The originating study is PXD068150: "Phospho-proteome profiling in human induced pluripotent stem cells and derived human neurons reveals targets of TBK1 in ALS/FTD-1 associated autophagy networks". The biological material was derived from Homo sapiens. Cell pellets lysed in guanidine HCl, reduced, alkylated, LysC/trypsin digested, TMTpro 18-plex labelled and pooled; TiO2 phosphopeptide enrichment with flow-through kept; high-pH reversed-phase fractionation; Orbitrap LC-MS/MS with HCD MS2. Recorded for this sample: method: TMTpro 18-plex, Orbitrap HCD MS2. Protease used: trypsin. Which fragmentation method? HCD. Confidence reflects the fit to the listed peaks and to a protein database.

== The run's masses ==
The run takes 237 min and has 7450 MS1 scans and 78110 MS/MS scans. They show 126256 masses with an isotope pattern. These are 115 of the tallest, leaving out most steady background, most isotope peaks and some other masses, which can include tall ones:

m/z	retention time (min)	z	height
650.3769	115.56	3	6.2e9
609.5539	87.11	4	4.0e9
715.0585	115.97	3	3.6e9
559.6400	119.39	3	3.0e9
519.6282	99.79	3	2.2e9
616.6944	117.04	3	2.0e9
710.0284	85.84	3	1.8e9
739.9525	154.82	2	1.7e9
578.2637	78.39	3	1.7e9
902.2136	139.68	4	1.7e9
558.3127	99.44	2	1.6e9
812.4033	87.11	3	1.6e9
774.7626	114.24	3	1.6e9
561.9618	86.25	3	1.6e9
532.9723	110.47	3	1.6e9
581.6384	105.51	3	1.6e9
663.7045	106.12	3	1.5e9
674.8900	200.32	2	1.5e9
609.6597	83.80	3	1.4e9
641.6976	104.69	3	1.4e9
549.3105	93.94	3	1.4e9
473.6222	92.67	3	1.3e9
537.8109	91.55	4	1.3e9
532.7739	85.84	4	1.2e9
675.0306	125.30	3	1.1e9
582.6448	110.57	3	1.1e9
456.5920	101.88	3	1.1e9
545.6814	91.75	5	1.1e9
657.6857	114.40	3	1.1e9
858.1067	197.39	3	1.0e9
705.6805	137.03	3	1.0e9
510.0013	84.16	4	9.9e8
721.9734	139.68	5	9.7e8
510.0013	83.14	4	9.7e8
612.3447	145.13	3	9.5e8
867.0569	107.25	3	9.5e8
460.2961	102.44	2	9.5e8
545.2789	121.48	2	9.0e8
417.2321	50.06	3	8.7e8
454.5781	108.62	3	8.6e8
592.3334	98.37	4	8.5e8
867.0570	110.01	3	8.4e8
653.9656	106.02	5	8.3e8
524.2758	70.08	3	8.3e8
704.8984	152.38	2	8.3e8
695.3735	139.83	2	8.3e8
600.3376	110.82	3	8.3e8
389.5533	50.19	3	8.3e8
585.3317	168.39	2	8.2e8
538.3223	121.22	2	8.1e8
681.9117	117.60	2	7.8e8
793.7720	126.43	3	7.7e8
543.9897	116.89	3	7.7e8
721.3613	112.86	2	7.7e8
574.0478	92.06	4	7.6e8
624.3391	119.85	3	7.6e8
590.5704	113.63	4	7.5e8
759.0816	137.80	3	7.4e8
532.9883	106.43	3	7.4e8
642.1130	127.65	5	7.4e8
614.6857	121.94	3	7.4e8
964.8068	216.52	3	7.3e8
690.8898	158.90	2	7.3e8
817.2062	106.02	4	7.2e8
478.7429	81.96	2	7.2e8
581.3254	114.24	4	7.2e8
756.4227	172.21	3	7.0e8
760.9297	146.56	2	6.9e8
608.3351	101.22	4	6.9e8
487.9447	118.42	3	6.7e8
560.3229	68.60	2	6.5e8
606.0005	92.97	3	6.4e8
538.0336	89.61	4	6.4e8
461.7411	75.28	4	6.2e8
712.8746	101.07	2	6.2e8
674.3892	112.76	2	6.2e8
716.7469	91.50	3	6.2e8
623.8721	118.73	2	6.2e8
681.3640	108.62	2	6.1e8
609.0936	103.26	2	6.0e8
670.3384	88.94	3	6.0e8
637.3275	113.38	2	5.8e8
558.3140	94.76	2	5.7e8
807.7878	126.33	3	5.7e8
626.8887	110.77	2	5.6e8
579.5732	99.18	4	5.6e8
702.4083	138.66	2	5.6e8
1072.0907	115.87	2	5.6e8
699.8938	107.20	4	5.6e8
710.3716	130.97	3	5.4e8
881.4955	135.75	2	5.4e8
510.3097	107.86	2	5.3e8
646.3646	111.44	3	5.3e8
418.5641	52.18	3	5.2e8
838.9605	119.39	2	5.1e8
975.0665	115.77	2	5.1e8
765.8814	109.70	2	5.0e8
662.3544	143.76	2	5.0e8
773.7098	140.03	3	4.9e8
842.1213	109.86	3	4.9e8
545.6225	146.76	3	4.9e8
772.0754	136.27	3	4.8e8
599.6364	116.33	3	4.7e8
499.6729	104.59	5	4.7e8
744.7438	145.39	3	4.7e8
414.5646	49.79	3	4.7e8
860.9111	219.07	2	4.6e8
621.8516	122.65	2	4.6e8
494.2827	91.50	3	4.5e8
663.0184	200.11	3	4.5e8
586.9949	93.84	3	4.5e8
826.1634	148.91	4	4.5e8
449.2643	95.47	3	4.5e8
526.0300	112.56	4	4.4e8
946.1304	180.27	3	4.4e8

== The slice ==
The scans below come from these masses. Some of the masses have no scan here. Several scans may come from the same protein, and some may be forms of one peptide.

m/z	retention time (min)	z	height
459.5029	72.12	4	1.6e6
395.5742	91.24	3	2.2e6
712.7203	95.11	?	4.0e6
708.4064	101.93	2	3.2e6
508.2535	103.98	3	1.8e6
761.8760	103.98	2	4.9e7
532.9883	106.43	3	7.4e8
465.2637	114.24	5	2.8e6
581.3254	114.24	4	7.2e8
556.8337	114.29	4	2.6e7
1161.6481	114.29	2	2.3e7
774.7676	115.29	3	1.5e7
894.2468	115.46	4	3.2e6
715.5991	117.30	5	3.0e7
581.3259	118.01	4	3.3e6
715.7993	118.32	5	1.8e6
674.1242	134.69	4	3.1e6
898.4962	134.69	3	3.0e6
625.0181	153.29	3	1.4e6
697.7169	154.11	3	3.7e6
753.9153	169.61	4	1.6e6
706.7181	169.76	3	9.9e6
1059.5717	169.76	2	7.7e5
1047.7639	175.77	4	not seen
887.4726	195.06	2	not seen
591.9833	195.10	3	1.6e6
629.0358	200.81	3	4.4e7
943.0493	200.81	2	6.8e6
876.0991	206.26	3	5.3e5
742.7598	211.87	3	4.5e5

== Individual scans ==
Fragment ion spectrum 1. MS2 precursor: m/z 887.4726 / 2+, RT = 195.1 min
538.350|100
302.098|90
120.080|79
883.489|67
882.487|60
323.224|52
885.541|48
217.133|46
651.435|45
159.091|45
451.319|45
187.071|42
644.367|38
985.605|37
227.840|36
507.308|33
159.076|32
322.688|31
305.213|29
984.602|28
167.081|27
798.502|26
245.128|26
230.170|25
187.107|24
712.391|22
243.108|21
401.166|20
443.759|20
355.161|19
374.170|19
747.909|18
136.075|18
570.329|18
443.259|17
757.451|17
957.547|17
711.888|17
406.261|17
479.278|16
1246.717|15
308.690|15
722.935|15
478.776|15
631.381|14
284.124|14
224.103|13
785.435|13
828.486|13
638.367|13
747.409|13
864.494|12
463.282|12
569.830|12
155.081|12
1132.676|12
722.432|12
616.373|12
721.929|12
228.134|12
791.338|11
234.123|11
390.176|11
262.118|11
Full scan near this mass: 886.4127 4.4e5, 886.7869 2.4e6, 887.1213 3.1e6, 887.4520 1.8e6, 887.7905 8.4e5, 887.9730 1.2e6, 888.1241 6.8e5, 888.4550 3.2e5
Best match: DADVQNFVSFISK[+304.2071] 0.99
From: Enoyl-CoA delta isomerase 1, mitochondrial (ECI1, P42126)
Ions assigned: 120.080 -> immonium F, 159.076 -> a2+, 187.071 -> b2+, 302.098 -> b3+, 305.213 -> tag ion, 390.176 -> internal-QNF, 401.166 -> b4+, 451.319 -> y1+, 538.350 -> y2+, 651.435 -> y3+, 785.435 -> y11-H2O++, 798.502 -> y4+, 885.541 -> y5+, 984.602 -> y6+

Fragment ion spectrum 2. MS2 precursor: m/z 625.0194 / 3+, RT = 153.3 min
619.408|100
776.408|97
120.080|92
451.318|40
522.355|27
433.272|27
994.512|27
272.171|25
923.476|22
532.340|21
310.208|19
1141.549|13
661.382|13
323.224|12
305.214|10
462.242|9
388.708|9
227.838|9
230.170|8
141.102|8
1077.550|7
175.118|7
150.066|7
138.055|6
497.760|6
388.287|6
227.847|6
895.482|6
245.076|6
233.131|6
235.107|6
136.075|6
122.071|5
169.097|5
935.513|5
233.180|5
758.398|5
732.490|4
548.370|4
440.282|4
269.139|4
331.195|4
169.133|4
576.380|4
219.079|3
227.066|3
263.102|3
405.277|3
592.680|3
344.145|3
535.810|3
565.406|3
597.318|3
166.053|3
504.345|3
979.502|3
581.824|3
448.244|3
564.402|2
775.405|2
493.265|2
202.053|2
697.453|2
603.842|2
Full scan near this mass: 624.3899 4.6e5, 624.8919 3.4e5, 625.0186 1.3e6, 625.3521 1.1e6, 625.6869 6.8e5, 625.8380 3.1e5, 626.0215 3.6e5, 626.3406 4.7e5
Best match: [+304.2071]-QVEDFAM[+15.9949]IPAK[+304.2071] 0.99
From: DNA-directed RNA polymerase III subunit RPC3 (POLR3C, Q9BUI4)
Ions assigned: 120.080 -> immonium F, 141.102 -> internal-PA-CO, 169.097 -> internal-PA, 219.079 -> internal-AM[+15.9949], 227.066 -> internal-ED-H2O, 235.107 -> internal-DF-CO, 245.076 -> internal-ED, 263.102 -> internal-DF, 305.214 -> tag ion, 310.208 -> y3++, 344.145 -> internal-VED, 405.277 -> a1+, 433.272 -> b1+, 451.318 -> y1+, 504.345 -> a2+, 522.355 -> y2+, 532.340 -> b2+, 619.408 -> y3+, 661.382 -> b3+, 732.490 -> y4+, 758.398 -> b4-H2O+, 776.408 -> b4+, 895.482 -> a5+, 923.476 -> b5+, 994.512 -> b6+, 1077.550 -> b7-CH4SO+, 1141.549 -> b7+

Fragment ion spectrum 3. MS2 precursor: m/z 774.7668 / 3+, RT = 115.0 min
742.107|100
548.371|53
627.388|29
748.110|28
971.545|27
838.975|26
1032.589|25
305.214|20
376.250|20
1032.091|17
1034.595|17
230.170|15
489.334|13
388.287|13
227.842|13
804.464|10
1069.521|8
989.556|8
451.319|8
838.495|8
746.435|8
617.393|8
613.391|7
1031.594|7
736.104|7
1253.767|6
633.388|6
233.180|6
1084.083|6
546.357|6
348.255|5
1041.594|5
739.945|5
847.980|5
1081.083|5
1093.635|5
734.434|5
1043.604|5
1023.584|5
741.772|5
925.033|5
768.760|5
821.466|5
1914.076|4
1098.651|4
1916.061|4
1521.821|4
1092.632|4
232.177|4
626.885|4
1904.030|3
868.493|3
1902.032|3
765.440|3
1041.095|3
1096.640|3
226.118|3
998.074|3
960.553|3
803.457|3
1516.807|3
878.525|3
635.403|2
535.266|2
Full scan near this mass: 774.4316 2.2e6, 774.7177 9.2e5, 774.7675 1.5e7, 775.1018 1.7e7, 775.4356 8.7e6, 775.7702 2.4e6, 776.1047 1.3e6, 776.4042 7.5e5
Best match: [+304.2071]-AIGSTSK[+304.2071]PQES[+79.9663]PK[+304.2071] 0.99
From: DNA repair protein XRCC1 (XRCC1, P18887)
Ions assigned: 226.118 -> internal-PQ, 305.214 -> tag ion, 348.255 -> a1+, 376.250 -> b1+, 451.319 -> y1+, 489.334 -> b2+, 535.266 -> y6++, 546.357 -> b3+, 548.371 -> y2+, 617.393 -> y3-H3PO4+, 627.388 -> b7++, 633.388 -> b4+, 734.434 -> b5+, 739.945 -> b9++, 742.107 -> precursor-H3PO4+++, 746.435 -> y4-H3PO4+, 768.760 -> precursor-H2O+++, 803.457 -> b6-H2O+, 804.464 -> b10++, 821.466 -> b6+, 838.975 -> b11-H3PO4++, 868.493 -> y11-H3PO4++, 925.033 -> y12-H3PO4++, 971.545 -> y6-H3PO4+, 1069.521 -> y6+, 1253.767 -> b7+

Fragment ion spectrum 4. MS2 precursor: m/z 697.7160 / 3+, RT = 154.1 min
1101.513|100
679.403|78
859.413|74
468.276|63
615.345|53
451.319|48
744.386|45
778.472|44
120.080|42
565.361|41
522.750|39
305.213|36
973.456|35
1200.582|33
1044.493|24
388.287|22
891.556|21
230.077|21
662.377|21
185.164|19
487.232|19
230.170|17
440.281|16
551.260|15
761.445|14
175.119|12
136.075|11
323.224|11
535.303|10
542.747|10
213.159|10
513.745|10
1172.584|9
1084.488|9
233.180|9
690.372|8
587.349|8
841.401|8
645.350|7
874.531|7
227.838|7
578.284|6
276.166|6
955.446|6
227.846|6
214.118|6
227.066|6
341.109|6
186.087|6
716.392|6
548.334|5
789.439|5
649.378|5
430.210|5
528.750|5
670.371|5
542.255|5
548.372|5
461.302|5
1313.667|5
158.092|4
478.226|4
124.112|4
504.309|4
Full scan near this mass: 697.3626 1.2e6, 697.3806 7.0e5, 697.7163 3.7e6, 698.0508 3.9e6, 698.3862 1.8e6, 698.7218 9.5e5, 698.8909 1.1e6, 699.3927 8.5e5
Best match: [+304.2071]-YFEDNAGVIVNNK[+304.2071] 0.99
From: Large ribosomal subunit protein uL14 (RPL23, P62829)
Ions assigned: 120.080 -> immonium F, 136.075 -> immonium Y, 158.092 -> internal-NA-CO, 185.164 -> internal-VI-CO, 186.087 -> internal-NA, 213.159 -> internal-VI, 214.118 -> internal-VN, 230.077 -> internal-DN, 305.213 -> tag ion, 440.281 -> a1+, 451.319 -> y1+, 468.276 -> b1+, 548.334 -> y2-NH3+, 565.361 -> y2+, 587.349 -> a2+, 615.345 -> b2+, 662.377 -> y3-NH3+, 679.403 -> y3+, 716.392 -> a3+, 744.386 -> b3+, 761.445 -> y4-NH3+, 778.472 -> y4+, 841.401 -> b4-H2O+, 859.413 -> b4+, 874.531 -> y5-NH3+, 891.556 -> y5+, 955.446 -> b5-H2O+, 973.456 -> b5+, 1044.493 -> b6+, 1084.488 -> b7-NH3+, 1101.513 -> b7+, 1172.584 -> a8+, 1200.582 -> b8+, 1313.667 -> b9+

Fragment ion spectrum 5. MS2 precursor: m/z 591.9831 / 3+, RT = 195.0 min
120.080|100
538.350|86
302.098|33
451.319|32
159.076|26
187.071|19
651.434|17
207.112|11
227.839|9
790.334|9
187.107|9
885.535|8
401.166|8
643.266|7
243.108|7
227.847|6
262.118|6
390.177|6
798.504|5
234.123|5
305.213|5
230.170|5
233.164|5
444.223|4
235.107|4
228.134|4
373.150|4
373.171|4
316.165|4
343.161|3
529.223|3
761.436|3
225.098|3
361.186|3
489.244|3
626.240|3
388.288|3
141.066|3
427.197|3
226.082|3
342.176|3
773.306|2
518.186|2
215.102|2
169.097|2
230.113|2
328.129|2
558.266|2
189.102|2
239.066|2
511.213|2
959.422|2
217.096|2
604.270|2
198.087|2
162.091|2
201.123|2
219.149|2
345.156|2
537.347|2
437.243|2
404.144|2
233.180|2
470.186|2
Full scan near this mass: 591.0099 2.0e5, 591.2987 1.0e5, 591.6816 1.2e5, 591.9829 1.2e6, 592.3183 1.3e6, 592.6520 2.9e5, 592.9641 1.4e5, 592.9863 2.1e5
The same neutral mass as scan 1, in a different charge state and at about the same time. Shared peaks include that scan's b2+, b3+, b4+, y1+, y2+, y3+, y4+ and y5+.
Best match: DADVQNFVSFISK[+304.2071] 0.99
From: Enoyl-CoA delta isomerase 1, mitochondrial (ECI1, P42126)
Ions assigned: 120.080 -> immonium F, 159.076 -> a2+, 169.097 -> internal-VS-H2O, 187.071 -> b2+, 187.107 -> internal-VS, 201.123 -> internal-IS, 207.112 -> internal-SF-CO, 215.102 -> internal-DV, 217.096 -> internal-SF-H2O, 228.134 -> internal-VQ, 234.123 -> internal-NF-CO, 235.107 -> internal-SF, 243.108 -> internal-QN, 262.118 -> internal-NF, 302.098 -> b3+, 305.213 -> tag ion, 342.176 -> internal-VQN, 343.161 -> internal-DVQ, 361.186 -> internal-NFV, 373.171 -> a4+, 390.177 -> internal-QNF, 401.166 -> b4+, 451.319 -> y1+, 489.244 -> internal-VQNF, 511.213 -> b5-H2O+, 529.223 -> b5+, 538.350 -> y2+, 626.240 -> b6-NH3+, 643.266 -> b6+, 651.434 -> y3+, 773.306 -> b7-NH3+, 790.334 -> b7+, 798.504 -> y4+, 885.535 -> y5+

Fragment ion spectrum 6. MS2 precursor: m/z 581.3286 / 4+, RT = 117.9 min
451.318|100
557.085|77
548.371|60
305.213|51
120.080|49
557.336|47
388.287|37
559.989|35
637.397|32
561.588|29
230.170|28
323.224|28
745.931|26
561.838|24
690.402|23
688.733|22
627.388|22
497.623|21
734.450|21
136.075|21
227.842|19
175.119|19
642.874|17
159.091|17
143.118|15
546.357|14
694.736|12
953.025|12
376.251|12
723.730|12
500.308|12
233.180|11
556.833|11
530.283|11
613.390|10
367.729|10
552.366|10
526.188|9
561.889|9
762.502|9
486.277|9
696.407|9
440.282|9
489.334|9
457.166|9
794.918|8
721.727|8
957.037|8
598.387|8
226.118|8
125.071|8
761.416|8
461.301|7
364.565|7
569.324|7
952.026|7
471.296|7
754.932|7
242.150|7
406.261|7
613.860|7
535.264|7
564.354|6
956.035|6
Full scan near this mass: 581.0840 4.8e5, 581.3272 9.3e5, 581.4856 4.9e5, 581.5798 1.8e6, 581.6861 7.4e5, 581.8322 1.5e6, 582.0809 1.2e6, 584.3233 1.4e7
The same neutral mass as scan 3, in a different charge state, but 3 min later. The peaks in common include scan 3's b1+, b2+, b3+, b7++, y1+, y2+ and y6++.
Best match: [+304.2071]-AIGSTSK[+304.2071]PQES[+79.9663]PK[+304.2071] 0.99
From: DNA repair protein XRCC1 (XRCC1, P18887)
Ions assigned: 305.213 -> tag ion, 376.251 -> b1+, 451.318 -> y1+, 486.277 -> y6-H3PO4++, 489.334 -> b2+, 535.264 -> y6++, 546.357 -> b3+, 548.371 -> y2+, 556.833 -> precursor-H3PO4++++, 627.388 -> b7++

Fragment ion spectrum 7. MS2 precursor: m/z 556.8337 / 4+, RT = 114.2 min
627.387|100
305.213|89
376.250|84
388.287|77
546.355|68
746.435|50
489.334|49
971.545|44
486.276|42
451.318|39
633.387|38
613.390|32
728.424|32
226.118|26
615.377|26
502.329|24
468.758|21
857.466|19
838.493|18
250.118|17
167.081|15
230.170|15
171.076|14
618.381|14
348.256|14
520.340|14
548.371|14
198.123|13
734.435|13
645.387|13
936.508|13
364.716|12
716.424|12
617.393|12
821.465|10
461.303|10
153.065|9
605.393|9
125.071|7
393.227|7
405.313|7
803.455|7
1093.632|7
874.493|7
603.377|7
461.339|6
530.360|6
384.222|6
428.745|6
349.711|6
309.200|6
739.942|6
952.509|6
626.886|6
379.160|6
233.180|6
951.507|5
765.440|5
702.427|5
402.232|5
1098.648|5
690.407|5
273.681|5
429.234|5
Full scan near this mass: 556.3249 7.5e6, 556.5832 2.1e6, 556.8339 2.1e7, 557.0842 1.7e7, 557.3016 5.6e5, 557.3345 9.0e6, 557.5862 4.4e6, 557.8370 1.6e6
Compared with scan 3, this peptide measures about 97.97 Da lighter. The peaks in common include that scan's b3+, b4+, b5+, b6+, b7++, b9++, y1+ and y2+. Moved by the same mass, divided by the ion's charge: scan 3's y6+ to 971.545, y6++ to 486.276.
Best match: [+304.2071]-AIGSTSK[+304.2071]PQES[-18.0106]PK[+304.2071] 0.85
From: DNA repair protein XRCC1 (XRCC1, P18887)
Ions assigned: 167.081 -> internal-S[-18.0106]P, 198.123 -> internal-PQ-CO, 226.118 -> internal-PQ, 305.213 -> tag ion, 309.200 -> y3++, 348.256 -> a1+, 364.716 -> y4-H2O++, 376.250 -> b1+, 428.745 -> y5-H2O++, 429.234 -> y5-NH3++, 451.318 -> y1+, 461.339 -> a2+, 486.276 -> y6++, 489.334 -> b2+, 502.329 -> internal-SK[+304.2071]-H2O, 520.340 -> internal-SK[+304.2071], 530.360 -> y2-H2O+, 546.355 -> b3+, 548.371 -> y2+, 605.393 -> a4+, 615.377 -> b4-H2O+, 617.393 -> y3+, 618.381 -> b7-H2O++, 627.387 -> b7++, 633.387 -> b4+, 702.427 -> y7++, 716.424 -> b5-H2O+, 728.424 -> y4-H2O+, 734.435 -> b5+, 739.942 -> b9++, 746.435 -> y4+, 803.455 -> b6-H2O+, 821.465 -> b6+, 857.466 -> y5-NH3+, 874.493 -> y5+, 971.545 -> y6+

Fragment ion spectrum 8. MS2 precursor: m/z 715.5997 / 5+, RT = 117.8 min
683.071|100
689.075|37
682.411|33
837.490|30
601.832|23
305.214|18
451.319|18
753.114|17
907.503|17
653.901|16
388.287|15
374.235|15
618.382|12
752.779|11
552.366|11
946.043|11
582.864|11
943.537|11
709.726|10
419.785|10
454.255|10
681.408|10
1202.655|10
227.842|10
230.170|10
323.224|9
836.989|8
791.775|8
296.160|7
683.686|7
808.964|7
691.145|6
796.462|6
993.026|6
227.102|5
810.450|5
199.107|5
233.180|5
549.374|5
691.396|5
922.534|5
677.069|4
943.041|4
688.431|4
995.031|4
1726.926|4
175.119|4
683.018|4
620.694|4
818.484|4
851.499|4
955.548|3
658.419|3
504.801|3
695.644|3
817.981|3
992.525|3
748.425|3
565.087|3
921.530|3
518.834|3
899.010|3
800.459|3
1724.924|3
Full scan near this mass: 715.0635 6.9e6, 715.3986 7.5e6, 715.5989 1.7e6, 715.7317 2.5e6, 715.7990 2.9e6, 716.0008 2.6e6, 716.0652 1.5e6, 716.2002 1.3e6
Best match: [+304.2071]-TK[+304.2071]PTQAAGPSS[+79.9663]PQK[+304.2071]PPTPEETK[+304.2071] 0.80 or [+304.2071]-TK[+304.2071]PTQAAGPS[+79.9663]SPQK[+304.2071]PPTPEETK[+304.2071] 0.20
Positional isomers that this scan does not fully resolve.
From: DNA repair protein XRCC1 (XRCC1, P18887)
Ions assigned under the best match: 296.160 -> internal-PPT, 305.214 -> tag ion, 419.785 -> b2++, 451.319 -> y1+, 454.255 -> y5++, 518.834 -> b4++, 552.366 -> y2+, 582.864 -> b5++, 601.832 -> y8++, 618.382 -> b6++, 620.694 -> y11+++, 653.901 -> b7++, 658.419 -> internal-PQK[+304.2071], 681.408 -> y3+, 682.411 -> b8++, 808.964 -> b11-H3PO4++, 810.450 -> y4+, 817.981 -> y9++, 818.484 -> y9++ 13C, 907.503 -> y5+, 1202.655 -> y8+

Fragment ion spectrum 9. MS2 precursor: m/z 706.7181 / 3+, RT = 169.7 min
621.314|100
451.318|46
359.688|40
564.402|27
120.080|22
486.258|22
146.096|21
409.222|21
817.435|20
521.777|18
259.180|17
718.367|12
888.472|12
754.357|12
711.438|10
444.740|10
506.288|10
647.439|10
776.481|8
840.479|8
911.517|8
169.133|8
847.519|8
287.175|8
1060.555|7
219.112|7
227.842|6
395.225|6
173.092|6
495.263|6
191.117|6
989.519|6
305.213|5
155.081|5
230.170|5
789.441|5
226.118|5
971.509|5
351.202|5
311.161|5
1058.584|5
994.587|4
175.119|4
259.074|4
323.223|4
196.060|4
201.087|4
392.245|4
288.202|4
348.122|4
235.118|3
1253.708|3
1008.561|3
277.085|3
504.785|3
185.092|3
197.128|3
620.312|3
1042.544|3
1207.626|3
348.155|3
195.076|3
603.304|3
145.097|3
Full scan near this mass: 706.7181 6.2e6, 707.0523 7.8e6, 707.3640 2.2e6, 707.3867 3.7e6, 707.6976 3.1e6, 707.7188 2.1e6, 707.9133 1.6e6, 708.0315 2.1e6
Best match: [+304.2071]-SNDPVATAFAEM[+15.9949]LK[+304.2071] 0.99
From: Tropomodulin-3 (TMOD3, Q9NYL9)
Ions assigned: 120.080 -> immonium F, 145.097 -> internal-AT-CO, 155.081 -> internal-AT-H2O, 169.133 -> internal-PV-CO, 173.092 -> internal-AT, 191.117 -> internal-AF-CO, 197.128 -> internal-PV, 201.087 -> internal-AE, 219.112 -> internal-AF, 259.074 -> internal-EM[+15.9949]-H2O, 277.085 -> internal-EM[+15.9949], 305.213 -> tag ion, 348.122 -> internal-AEM[+15.9949], 348.155 -> internal-FAE, 392.245 -> b1+, 451.318 -> y1+, 506.288 -> b2+, 564.402 -> y2+, 603.304 -> b3-H2O+, 621.314 -> b3+, 647.439 -> y3-CH4SO+, 711.438 -> y3+, 718.367 -> b4+, 776.481 -> y4-CH4SO+, 789.441 -> a5+, 817.435 -> b5+, 840.479 -> y4+, 847.519 -> y5-CH4SO+, 888.472 -> b6+, 911.517 -> y5+, 971.509 -> b7-H2O+, 989.519 -> b7+, 994.587 -> y6-CH4SO+, 1042.544 -> b8-H2O+, 1058.584 -> y6+, 1060.555 -> b8+, 1207.626 -> b9+

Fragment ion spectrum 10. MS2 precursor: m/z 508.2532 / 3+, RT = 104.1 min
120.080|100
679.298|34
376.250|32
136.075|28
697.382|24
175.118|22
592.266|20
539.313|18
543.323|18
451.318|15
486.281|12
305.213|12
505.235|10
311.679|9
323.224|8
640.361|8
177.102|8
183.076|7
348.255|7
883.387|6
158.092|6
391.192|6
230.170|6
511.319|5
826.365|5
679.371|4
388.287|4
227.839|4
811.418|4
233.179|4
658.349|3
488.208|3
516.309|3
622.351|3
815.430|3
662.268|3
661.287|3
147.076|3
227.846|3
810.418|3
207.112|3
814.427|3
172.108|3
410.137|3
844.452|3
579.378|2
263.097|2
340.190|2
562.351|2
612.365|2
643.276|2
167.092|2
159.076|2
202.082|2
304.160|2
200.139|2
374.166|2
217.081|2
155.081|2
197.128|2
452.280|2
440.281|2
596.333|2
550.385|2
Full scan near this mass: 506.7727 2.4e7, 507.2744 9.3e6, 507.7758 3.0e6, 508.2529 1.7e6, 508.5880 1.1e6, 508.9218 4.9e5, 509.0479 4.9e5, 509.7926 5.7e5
Best match: [+304.2071]-AYTGFSSNSER 0.99
From: Protein phosphatase 1G (PPM1G, O15355)
Ions assigned: 120.080 -> immonium F, 136.075 -> immonium Y, 158.092 -> y1-NH3+, 159.076 -> internal-TG, 175.118 -> y1+, 202.082 -> internal-SN, 217.081 -> internal-SE, 304.160 -> y2+, 305.213 -> tag ion, 348.255 -> a1+, 374.166 -> y3-NH3+, 376.250 -> b1+, 391.192 -> y3+, 488.208 -> y4-NH3+, 505.235 -> y4+, 511.319 -> a2+, 539.313 -> b2+, 592.266 -> y5+, 612.365 -> a3+, 622.351 -> b3-H2O+, 640.361 -> b3+, 661.287 -> y6-H2O+, 662.268 -> y6-NH3+, 679.298 -> y6+, 679.371 -> b4-H2O+, 697.382 -> b4+, 826.365 -> y7+, 844.452 -> b5+, 883.387 -> y8+

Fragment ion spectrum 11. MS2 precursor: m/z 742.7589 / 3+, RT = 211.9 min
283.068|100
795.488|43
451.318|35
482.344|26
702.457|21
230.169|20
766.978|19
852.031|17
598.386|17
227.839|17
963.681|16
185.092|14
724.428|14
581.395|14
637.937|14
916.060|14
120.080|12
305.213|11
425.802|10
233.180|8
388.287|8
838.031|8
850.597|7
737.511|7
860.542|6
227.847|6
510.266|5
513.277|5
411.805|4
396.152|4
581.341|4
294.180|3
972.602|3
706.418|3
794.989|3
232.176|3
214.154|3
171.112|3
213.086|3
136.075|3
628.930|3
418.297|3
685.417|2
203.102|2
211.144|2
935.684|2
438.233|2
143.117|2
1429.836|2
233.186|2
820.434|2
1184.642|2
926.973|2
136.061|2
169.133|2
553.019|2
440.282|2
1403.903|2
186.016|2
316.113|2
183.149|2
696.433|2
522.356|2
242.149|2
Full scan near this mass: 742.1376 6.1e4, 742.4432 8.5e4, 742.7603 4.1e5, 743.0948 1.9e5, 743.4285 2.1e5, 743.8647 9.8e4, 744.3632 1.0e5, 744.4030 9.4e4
Best match: not identified

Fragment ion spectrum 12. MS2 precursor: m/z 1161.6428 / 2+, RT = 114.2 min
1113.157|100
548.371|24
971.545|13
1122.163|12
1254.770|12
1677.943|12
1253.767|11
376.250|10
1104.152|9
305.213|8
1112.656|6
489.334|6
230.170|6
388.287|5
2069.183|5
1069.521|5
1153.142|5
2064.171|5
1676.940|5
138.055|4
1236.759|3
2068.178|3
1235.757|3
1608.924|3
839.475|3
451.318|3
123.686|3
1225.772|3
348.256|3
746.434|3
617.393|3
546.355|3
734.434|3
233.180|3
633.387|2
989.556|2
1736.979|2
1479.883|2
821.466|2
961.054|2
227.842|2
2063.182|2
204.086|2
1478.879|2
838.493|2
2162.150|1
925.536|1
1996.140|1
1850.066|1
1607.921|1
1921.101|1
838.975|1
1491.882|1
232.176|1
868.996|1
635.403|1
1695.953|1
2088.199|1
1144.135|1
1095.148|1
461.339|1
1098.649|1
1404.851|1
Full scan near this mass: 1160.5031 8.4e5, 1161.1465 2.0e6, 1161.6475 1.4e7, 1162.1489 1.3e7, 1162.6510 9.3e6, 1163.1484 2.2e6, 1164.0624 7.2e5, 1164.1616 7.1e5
The same neutral mass as scan 3, at another charge. Recurring here: scan 3's b3+, b4+, b5+, b6+, b7+, y1+, y2+ and y6+.
Best match: [+304.2071]-AIGSTSK[+304.2071]PQES[+79.9663]PK[+304.2071] 0.99
From: DNA repair protein XRCC1 (XRCC1, P18887)
Ions assigned: 305.213 -> tag ion, 348.256 -> a1+, 376.250 -> b1+, 451.318 -> y1+, 461.339 -> a2+, 489.334 -> b2+, 546.355 -> b3+, 548.371 -> y2+, 617.393 -> y3-H3PO4+, 633.387 -> b4+, 734.434 -> b5+, 746.434 -> y4-H3PO4+, 821.466 -> b6+, 838.975 -> b11-H3PO4++, 971.545 -> y6-H3PO4+, 1069.521 -> y6+, 1112.656 -> precursor-H3PO4++, 1225.772 -> a7+, 1235.757 -> b7-H2O+, 1236.759 -> b7-H2O+ 13C, 1253.767 -> b7+, 1254.770 -> b7+ 13C, 1478.879 -> b9+, 1479.883 -> b9+ 13C, 1607.921 -> b10+, 1676.940 -> b11-H3PO4+

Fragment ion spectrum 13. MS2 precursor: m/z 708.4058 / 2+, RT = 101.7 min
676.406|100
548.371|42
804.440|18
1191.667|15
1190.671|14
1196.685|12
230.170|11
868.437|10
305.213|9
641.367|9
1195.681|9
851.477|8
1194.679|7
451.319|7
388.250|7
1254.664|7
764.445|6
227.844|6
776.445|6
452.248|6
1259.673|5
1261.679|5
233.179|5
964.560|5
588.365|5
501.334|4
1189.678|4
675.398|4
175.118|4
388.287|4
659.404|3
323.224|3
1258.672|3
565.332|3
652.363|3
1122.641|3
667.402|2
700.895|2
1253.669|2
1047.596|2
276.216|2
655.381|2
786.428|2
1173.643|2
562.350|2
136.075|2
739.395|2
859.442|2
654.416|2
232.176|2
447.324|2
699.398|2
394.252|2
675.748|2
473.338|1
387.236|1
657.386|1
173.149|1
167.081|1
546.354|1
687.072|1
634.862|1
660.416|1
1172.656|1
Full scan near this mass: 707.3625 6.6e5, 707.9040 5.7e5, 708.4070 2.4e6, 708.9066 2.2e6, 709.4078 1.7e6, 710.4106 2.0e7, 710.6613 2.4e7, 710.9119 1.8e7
Best match: [+304.2071]-M[+15.9949]LSSEPK[+304.2071] 0.99
From: tRNA (adenine(58)-N(1))-methyltransferase non-catalytic subunit TRM6 (TRMT6, Q9UJA5)
Ions assigned: 305.213 -> tag ion, 451.319 -> y1+, 452.248 -> b1+, 501.334 -> b2-CH4SO+, 548.371 -> y2+, 565.332 -> b2+, 588.365 -> b3-CH4SO+, 652.363 -> b3+, 659.404 -> y3-H2O+, 675.398 -> b4-CH4SO+, 676.406 -> precursor-CH4SO++, 699.398 -> precursor-H2O++, 739.395 -> b4+, 764.445 -> y4+, 804.440 -> b5-CH4SO+, 851.477 -> y5+, 868.437 -> b5+, 964.560 -> y6+

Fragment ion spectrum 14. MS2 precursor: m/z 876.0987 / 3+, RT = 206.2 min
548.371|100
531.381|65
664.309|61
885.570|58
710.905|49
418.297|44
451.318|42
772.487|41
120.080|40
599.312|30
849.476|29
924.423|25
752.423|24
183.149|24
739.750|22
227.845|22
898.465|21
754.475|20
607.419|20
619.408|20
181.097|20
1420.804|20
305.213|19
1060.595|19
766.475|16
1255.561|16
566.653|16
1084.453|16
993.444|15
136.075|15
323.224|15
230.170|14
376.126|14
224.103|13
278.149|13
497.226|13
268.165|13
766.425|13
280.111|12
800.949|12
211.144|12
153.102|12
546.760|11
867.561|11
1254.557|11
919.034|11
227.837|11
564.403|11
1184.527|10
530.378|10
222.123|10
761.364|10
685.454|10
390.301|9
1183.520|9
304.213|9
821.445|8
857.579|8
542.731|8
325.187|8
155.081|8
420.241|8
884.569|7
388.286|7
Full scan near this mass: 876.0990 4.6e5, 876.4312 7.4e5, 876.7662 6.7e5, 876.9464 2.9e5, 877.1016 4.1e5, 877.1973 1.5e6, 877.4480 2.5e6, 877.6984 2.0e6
Best match: [+304.2071]-DEDPYC[+57.0215]VAC[+57.0215]FGELFAPK[+304.2071] 0.99
From: Four and a half LIM domains protein 3 (FHL3, Q13643)
Ions assigned: 120.080 -> immonium F, 136.075 -> immonium Y, 305.213 -> tag ion, 420.241 -> b1+, 451.318 -> y1+, 548.371 -> y2+, 619.408 -> y3+, 664.309 -> b3+, 761.364 -> b4+, 766.475 -> y4+, 924.423 -> b5+, 1084.453 -> b6+, 1183.520 -> b7+, 1184.527 -> b7+ 13C, 1254.557 -> b8+, 1255.561 -> b8+ 13C

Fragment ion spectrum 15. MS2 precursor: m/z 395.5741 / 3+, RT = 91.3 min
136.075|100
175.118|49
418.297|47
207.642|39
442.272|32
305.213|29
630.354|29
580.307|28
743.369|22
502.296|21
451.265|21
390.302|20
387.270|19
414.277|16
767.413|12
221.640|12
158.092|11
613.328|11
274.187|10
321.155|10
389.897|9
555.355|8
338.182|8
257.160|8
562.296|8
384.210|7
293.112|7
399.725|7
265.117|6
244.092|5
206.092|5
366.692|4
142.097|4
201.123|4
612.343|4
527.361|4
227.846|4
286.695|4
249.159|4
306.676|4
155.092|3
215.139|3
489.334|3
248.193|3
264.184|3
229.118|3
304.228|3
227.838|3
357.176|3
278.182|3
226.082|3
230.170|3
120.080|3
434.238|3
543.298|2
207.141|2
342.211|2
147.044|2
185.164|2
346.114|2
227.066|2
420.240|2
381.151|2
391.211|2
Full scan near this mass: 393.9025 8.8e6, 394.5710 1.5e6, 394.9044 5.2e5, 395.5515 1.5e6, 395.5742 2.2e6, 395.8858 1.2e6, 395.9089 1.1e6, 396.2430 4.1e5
Best match: [+304.2071]-LHQDIVR 0.99
From: Neurogenic locus notch homolog protein 3 (NOTCH3, Q9UM47)
Ions assigned: 158.092 -> y1-NH3+, 175.118 -> y1+, 201.123 -> internal-DI-CO, 229.118 -> internal-DI, 244.092 -> internal-QD, 257.160 -> y2-NH3+, 274.187 -> y2+, 278.182 -> b2++, 305.213 -> tag ion, 306.676 -> y5-H2O++, 342.211 -> b3++, 357.176 -> internal-QDI, 381.151 -> internal-HQD, 384.210 -> y6++, 387.270 -> y3+, 389.897 -> precursor-NH3+++, 390.302 -> a1+, 391.211 -> b4-NH3++, 399.725 -> b4++, 418.297 -> b1+, 502.296 -> y4+, 527.361 -> a2+, 555.355 -> b2+, 612.343 -> y5-H2O+, 613.328 -> y5-NH3+, 630.354 -> y5+, 767.413 -> y6+

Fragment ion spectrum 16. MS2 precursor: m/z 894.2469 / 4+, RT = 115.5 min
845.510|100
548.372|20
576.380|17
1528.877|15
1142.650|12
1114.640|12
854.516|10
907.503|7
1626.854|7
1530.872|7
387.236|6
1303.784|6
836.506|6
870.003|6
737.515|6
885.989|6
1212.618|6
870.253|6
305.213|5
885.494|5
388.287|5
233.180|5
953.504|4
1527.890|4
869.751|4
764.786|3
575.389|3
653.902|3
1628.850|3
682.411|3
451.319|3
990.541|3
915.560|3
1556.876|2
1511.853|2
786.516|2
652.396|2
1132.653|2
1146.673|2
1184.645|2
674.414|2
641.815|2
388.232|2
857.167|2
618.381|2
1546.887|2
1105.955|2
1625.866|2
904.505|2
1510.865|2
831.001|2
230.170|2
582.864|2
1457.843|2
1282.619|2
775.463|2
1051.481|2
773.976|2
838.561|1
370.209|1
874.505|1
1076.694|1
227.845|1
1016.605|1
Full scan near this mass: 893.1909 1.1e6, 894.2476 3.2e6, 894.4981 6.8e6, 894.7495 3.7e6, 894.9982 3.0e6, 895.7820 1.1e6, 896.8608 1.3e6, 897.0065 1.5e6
Best match: [+304.2071]-TK[+304.2071]PTQAAGPSSPQK[+304.2071]PPT[+79.9663]PEETK[+304.2071] 0.90
From: DNA repair protein XRCC1 (XRCC1, P18887)
Ions assigned: 305.213 -> tag ion, 451.319 -> y1+, 582.864 -> b5++, 618.381 -> b6++, 641.815 -> y8++, 653.902 -> b7++, 682.411 -> b8++, 764.786 -> b14+++, 838.561 -> b2+, 869.751 -> precursor-H3PO4++++, 870.003 -> precursor-H3PO4++++ 13C, 870.253 -> precursor-H3PO4++++ 13C2, 907.503 -> y5+, 990.541 -> y6-H3PO4+, 1146.673 -> b14++, 1184.645 -> y8-H3PO4+, 1282.619 -> y8+, 1530.872 -> b10-NH3+

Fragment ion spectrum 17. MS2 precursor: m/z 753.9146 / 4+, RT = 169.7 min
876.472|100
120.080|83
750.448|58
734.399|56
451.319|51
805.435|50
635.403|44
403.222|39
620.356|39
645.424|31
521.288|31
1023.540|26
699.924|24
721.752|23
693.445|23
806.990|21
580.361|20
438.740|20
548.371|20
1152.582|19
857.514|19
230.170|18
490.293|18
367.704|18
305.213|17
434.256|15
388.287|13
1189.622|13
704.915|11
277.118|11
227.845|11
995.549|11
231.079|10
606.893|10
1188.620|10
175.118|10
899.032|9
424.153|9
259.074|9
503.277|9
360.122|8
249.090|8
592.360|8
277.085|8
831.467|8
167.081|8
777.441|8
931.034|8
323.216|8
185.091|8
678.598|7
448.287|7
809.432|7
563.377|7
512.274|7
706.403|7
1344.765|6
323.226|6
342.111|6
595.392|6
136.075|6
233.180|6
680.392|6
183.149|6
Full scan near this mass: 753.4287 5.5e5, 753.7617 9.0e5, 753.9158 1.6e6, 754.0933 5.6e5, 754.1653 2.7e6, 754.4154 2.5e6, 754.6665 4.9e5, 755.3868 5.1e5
Best match: [+304.2071]-ESVNAAFEM[+15.9949]TLTEGSK[+304.2071]LEK[+304.2071] 0.99
From: Enoyl-CoA hydratase, mitochondrial (ECHS1, P30084)
Ions assigned: 120.080 -> immonium F, 231.079 -> internal-M[+15.9949]T-H2O, 249.090 -> internal-M[+15.9949]T, 259.074 -> internal-EM[+15.9949]-H2O, 277.085 -> internal-EM[+15.9949], 277.118 -> internal-FE, 305.213 -> tag ion, 424.153 -> internal-FEM[+15.9949], 434.256 -> b1+, 451.319 -> y1+, 503.277 -> b2-H2O+, 521.288 -> b2+, 563.377 -> y4++, 580.361 -> y2+, 592.360 -> a3+, 606.893 -> y5++, 620.356 -> b3+, 635.403 -> y6++, 693.445 -> y3+, 699.924 -> y7++, 706.403 -> a4+, 734.399 -> b4+, 750.448 -> y8++, 777.441 -> a5+, 805.435 -> b5+, 806.990 -> y9++, 857.514 -> y10++, 876.472 -> b6+, 899.032 -> y11-CH4SO++, 931.034 -> y11++, 995.549 -> y12++, 1023.540 -> b7+, 1152.582 -> b8+, 1188.620 -> y16-NH3++

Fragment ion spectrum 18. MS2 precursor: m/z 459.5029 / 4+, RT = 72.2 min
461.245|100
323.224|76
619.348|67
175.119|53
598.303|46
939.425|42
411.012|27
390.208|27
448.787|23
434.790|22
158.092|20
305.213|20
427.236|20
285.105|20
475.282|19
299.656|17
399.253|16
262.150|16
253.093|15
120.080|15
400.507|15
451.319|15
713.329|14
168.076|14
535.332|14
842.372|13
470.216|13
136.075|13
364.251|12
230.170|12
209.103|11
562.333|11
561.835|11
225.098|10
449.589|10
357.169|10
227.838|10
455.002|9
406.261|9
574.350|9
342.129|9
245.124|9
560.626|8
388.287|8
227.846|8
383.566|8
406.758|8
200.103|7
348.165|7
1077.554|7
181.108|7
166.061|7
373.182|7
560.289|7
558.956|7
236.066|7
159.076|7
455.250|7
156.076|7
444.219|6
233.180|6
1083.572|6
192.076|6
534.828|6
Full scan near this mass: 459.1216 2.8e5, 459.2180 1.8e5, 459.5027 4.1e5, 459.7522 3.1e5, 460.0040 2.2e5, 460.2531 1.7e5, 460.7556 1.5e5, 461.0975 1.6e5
Best match: no confident match

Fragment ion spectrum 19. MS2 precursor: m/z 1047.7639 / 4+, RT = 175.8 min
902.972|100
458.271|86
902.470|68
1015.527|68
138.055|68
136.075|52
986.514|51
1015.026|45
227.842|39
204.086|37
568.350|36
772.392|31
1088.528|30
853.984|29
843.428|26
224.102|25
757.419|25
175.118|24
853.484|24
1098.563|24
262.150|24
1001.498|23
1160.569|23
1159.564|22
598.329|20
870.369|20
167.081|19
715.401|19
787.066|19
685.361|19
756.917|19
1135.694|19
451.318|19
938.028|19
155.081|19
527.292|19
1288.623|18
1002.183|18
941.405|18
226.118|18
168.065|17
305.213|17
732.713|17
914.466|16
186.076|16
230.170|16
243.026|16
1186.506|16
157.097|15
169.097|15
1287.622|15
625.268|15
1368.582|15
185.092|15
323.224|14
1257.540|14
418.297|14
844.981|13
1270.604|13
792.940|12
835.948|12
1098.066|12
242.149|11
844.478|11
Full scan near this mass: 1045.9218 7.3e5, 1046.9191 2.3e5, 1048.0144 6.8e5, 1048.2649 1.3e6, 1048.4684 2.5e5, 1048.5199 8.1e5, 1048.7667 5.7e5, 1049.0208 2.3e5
Best match: [+304.2071]-IN[+0.9840]K[+304.2071]T[+79.9663]SPVTASDPAGPSYAAATLQASSAASSAS[+79.9663]PVSR 0.90
From: DNA repair protein XRCC1 (XRCC1, P18887)
Ions assigned: 136.075 -> immonium Y, 155.081 -> internal-GP, 157.097 -> internal-SP-CO, 167.081 -> internal-SP-H2O, 169.097 -> internal-PA, 175.118 -> y1+, 185.092 -> internal-SP, 226.118 -> internal-PAG, 242.149 -> internal-LQ, 262.150 -> y2+, 305.213 -> tag ion, 418.297 -> b1+, 458.271 -> y4+, 527.292 -> y5-H3PO4+, 568.350 -> b5-H3PO4++, 598.329 -> y6-H3PO4+, 625.268 -> y5+, 685.361 -> y7-H3PO4+, 715.401 -> b7++, 756.917 -> b8-H2O++, 757.419 -> b8-H2O++ 13C, 772.392 -> y8-H3PO4+, 835.948 -> b10-H2O++, 843.428 -> y9-H3PO4+, 853.484 -> b11-H3PO4++, 853.984 -> b11-H3PO4++ 13C, 870.369 -> y8+, 902.470 -> b11++, 902.972 -> b11++ 13C, 914.466 -> y10-H3PO4+, 941.405 -> y9+, 986.514 -> b13++, 1001.498 -> y11-H3PO4+, 1015.026 -> b14++, 1015.527 -> b14++ 13C, 1088.528 -> y12-H3PO4+, 1098.066 -> b16-H2O++, 1098.563 -> b16-NH3++, 1135.694 -> b5-H3PO4+, 1159.564 -> y13-H3PO4+, 1160.569 -> y13-H3PO4+ 13C, 1186.506 -> y12+, 1257.540 -> y13+, 1287.622 -> y14-H3PO4+, 1288.623 -> y14-H3PO4+ 13C, 1368.582 -> y14-NH3+

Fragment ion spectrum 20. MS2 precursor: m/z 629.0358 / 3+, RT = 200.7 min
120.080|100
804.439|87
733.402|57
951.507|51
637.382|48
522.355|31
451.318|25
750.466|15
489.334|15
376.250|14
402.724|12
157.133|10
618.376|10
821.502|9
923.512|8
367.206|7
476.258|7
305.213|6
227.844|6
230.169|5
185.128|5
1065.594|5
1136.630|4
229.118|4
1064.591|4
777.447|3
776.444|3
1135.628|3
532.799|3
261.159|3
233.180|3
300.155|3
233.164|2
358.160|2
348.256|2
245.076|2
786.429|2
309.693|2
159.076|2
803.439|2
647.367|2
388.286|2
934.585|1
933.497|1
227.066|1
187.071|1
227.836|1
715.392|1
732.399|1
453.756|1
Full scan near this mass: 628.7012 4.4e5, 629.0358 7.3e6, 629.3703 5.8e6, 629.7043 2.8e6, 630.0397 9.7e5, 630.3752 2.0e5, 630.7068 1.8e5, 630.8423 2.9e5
Best match: [+304.2071]-ALEDAFLAIDAK[+304.2071] 0.99
From: Protein phosphatase 1G (PPM1G, O15355)
Ions assigned: 120.080 -> immonium F, 157.133 -> internal-LA-CO, 159.076 -> internal-DA-CO, 185.128 -> internal-LA, 187.071 -> internal-DA, 227.066 -> internal-ED-H2O, 229.118 -> internal-ID, 233.164 -> internal-FL-CO, 245.076 -> internal-ED, 261.159 -> internal-FL, 300.155 -> internal-AID, 305.213 -> tag ion, 348.256 -> a1+, 358.160 -> internal-LED, 376.250 -> b1+, 451.318 -> y1+, 489.334 -> b2+, 522.355 -> y2+, 618.376 -> b3+, 637.382 -> y3+, 715.392 -> b4-H2O+, 733.402 -> b4+, 750.466 -> y4+, 776.444 -> a5+, 777.447 -> a5+ 13C, 786.429 -> b5-H2O+, 804.439 -> b5+, 821.502 -> y5+, 923.512 -> a6+, 933.497 -> b6-H2O+, 934.585 -> y6+, 951.507 -> b6+, 1064.591 -> b7+, 1065.594 -> b7+ 13C, 1135.628 -> b8+, 1136.630 -> b8+ 13C

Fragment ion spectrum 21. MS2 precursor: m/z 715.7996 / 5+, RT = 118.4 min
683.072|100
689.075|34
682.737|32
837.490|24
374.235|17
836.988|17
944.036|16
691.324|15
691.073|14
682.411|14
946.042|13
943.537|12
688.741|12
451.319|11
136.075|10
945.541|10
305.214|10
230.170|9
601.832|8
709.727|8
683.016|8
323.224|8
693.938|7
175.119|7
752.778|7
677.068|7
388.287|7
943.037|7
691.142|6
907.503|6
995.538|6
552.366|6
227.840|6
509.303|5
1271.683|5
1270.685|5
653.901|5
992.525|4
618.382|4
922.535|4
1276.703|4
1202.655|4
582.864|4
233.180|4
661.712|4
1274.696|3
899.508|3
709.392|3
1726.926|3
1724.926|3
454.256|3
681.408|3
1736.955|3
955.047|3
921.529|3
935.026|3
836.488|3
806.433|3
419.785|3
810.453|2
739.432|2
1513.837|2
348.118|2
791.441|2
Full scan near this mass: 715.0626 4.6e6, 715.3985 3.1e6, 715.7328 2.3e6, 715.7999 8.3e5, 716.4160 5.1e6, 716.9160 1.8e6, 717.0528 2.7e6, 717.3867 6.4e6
Best match: [+304.2071]-TK[+304.2071]PTQAAGPSS[+79.9663]PQK[+304.2071]PPTPEETK[+304.2071] with an M+1 precursor 0.70 or [+304.2071]-TK[+304.2071]PTQAAGPS[+79.9663]SPQK[+304.2071]PPTPEETK[+304.2071] with an M+1 precursor 0.15
Positional isomers that this scan does not fully resolve.
From: DNA repair protein XRCC1 (XRCC1, P18887)
Ions assigned under the best match: 305.214 -> tag ion, 419.785 -> b2++, 451.319 -> y1+, 454.256 -> y5++, 552.366 -> y2+, 582.864 -> b5++, 601.832 -> y8++, 618.382 -> b6++, 653.901 -> b7++, 681.408 -> y3+, 682.411 -> b8++, 791.441 -> b14+++, 810.453 -> y4+, 907.503 -> y5+, 1202.655 -> y8+, 1274.696 -> b16-H2O++

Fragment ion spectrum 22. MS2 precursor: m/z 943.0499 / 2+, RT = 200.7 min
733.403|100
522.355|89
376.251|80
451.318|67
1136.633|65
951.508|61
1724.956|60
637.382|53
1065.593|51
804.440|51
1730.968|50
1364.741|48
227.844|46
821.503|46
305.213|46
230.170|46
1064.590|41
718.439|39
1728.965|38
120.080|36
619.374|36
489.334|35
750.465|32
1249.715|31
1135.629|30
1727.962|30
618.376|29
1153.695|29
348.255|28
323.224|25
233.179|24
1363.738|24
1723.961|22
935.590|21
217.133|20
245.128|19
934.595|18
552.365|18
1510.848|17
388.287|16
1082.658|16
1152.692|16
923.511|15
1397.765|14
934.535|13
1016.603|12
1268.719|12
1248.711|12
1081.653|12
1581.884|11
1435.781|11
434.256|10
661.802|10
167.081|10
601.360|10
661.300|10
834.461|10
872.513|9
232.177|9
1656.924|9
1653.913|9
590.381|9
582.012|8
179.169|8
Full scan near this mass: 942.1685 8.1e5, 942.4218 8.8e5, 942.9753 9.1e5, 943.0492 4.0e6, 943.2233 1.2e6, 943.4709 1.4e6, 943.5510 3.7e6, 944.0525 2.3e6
Same neutral mass as scan 20, in a different charge state and at about the same time. Recurring here: that scan's b7+, b8+, y1+, y2+, y3+, y4+, y5+ and y6+.
Best match: [+304.2071]-ALEDAFLAIDAK[+304.2071] 0.99
From: Protein phosphatase 1G (PPM1G, O15355)
Ions assigned: 120.080 -> immonium F, 305.213 -> tag ion, 348.255 -> a1+, 376.251 -> b1+, 451.318 -> y1+, 489.334 -> b2+, 522.355 -> y2+, 590.381 -> a3+, 618.376 -> b3+, 619.374 -> y3-H2O+, 637.382 -> y3+, 733.403 -> b4+, 750.465 -> y4+, 804.440 -> b5+, 821.503 -> y5+, 923.511 -> a6+, 934.535 -> precursor-NH3++, 934.595 -> y6+, 935.590 -> y6+ 13C, 951.508 -> b6+, 1064.590 -> b7+, 1065.593 -> b7+ 13C, 1081.653 -> y7+, 1135.629 -> b8+, 1152.692 -> y8+, 1248.711 -> b9+, 1249.715 -> y9-H2O+, 1363.738 -> b10+

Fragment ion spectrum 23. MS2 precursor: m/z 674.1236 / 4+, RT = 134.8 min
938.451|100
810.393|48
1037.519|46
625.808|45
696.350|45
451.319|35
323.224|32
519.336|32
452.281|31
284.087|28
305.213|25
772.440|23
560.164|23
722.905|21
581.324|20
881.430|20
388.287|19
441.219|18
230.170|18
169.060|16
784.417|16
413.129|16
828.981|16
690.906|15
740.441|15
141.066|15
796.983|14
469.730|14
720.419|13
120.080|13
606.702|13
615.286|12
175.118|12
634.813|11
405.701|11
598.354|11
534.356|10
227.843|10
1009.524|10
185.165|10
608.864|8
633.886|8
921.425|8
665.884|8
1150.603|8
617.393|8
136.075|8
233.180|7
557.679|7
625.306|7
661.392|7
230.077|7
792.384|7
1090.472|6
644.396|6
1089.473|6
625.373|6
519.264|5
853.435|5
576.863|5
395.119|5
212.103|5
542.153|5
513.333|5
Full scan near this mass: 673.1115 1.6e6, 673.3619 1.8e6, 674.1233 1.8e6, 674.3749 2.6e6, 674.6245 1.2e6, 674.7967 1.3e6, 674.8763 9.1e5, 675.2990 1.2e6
Best match: [+304.2071]-FEDNAGVIVNNK[+304.2071]GEM[+15.9949]K[+304.2071] 0.99
From: Large ribosomal subunit protein uL14 (RPL23, P62829)
Ions assigned: 120.080 -> immonium F, 230.077 -> internal-DN, 305.213 -> tag ion, 451.319 -> y1+, 452.281 -> b1+, 534.356 -> y2-CH4SO+, 576.863 -> y5-CH4SO++, 581.324 -> b2+, 598.354 -> y2+, 608.864 -> y5++, 633.886 -> y6-CH4SO++, 661.392 -> internal-NNK[+304.2071], 665.884 -> y6++, 690.906 -> y7-CH4SO++, 696.350 -> b3+, 720.419 -> y4-CH4SO+, 722.905 -> y7++, 740.441 -> y8-CH4SO++, 772.440 -> y8++, 784.417 -> y4+, 792.384 -> b4-H2O+, 796.983 -> y9-CH4SO++, 810.393 -> b4+, 828.981 -> y9++, 853.435 -> a5+, 881.430 -> b5+, 921.425 -> b6-NH3+, 938.451 -> b6+, 1009.524 -> a7+, 1037.519 -> b7+, 1150.603 -> b8+

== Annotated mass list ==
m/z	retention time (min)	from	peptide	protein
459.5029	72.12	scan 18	unknown	-
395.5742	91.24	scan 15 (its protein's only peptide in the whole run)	[+304.2071]-LHQDIVR	NOTCH3 (rests on one peptide)
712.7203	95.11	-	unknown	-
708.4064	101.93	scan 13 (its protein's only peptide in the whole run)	[+304.2071]-M[+15.9949]LSSEPK[+304.2071]	TRMT6 (rests on one peptide)
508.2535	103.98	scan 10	[+304.2071]-AYTGFSSNSER	PPM1G
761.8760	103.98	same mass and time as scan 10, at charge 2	[+304.2071]-AYTGFSSNSER	PPM1G
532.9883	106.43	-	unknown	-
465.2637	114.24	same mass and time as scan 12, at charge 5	[+304.2071]-AIGSTSK[+304.2071]PQES[+79.9663]PK[+304.2071]	XRCC1
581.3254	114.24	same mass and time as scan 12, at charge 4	[+304.2071]-AIGSTSK[+304.2071]PQES[+79.9663]PK[+304.2071]	XRCC1
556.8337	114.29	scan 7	[+304.2071]-AIGSTSK[+304.2071]PQES[-18.0106]PK[+304.2071]	XRCC1
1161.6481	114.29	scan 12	[+304.2071]-AIGSTSK[+304.2071]PQES[+79.9663]PK[+304.2071]	XRCC1
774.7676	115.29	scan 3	[+304.2071]-AIGSTSK[+304.2071]PQES[+79.9663]PK[+304.2071]	XRCC1
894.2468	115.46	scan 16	[+304.2071]-TK[+304.2071]PTQAAGPSSPQK[+304.2071]PPT[+79.9663]PEETK[+304.2071]	XRCC1
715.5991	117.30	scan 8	[+304.2071]-TK[+304.2071]PTQAAGPSS[+79.9663]PQK[+304.2071]PPTPEETK[+304.2071] (site uncertain)	XRCC1
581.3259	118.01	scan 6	[+304.2071]-AIGSTSK[+304.2071]PQES[+79.9663]PK[+304.2071]	XRCC1
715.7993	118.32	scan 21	[+304.2071]-TK[+304.2071]PTQAAGPSS[+79.9663]PQK[+304.2071]PPTPEETK[+304.2071] with an M+1 precursor (site uncertain)	XRCC1
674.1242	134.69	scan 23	[+304.2071]-FEDNAGVIVNNK[+304.2071]GEM[+15.9949]K[+304.2071]	RPL23
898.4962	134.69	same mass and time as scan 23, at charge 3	[+304.2071]-FEDNAGVIVNNK[+304.2071]GEM[+15.9949]K[+304.2071]	RPL23
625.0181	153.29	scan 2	[+304.2071]-QVEDFAM[+15.9949]IPAK[+304.2071]	POLR3C
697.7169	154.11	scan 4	[+304.2071]-YFEDNAGVIVNNK[+304.2071]	RPL23
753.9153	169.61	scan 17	[+304.2071]-ESVNAAFEM[+15.9949]TLTEGSK[+304.2071]LEK[+304.2071]	ECHS1
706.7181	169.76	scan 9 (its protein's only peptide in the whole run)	[+304.2071]-SNDPVATAFAEM[+15.9949]LK[+304.2071]	TMOD3 (rests on one peptide)
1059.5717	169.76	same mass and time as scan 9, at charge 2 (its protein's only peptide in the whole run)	[+304.2071]-SNDPVATAFAEM[+15.9949]LK[+304.2071]	TMOD3 (rests on one peptide)
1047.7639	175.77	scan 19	[+304.2071]-IN[+0.9840]K[+304.2071]T[+79.9663]SPVTASDPAGPSYAAATLQASSAASSAS[+79.9663]PVSR	XRCC1
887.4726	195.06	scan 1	DADVQNFVSFISK[+304.2071]	ECI1
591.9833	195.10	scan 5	DADVQNFVSFISK[+304.2071]	ECI1
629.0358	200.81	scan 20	[+304.2071]-ALEDAFLAIDAK[+304.2071]	PPM1G
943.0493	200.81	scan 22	[+304.2071]-ALEDAFLAIDAK[+304.2071]	PPM1G
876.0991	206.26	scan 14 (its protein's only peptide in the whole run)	[+304.2071]-DEDPYC[+57.0215]VAC[+57.0215]FGELFAPK[+304.2071]	FHL3 (rests on one peptide)
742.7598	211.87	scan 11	unknown	-

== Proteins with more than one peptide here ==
- Scans 3, 6, 7, 8, 12, 16, 19 and 21: 3 peptides of DNA repair protein XRCC1 (XRCC1, P18887). These scans cover residues 195-243 and 437-458 of its 633 residues.
- Scans 4 and 23: 2 peptides of Large ribosomal subunit protein uL14 (RPL23, P62829). These scans cover residues 97-113 of its 140 residues.
- Scans 10, 20 and 22: 2 peptides of Protein phosphatase 1G (PPM1G, O15355). These scans cover residues 93-104 and 210-220 of its 546 residues.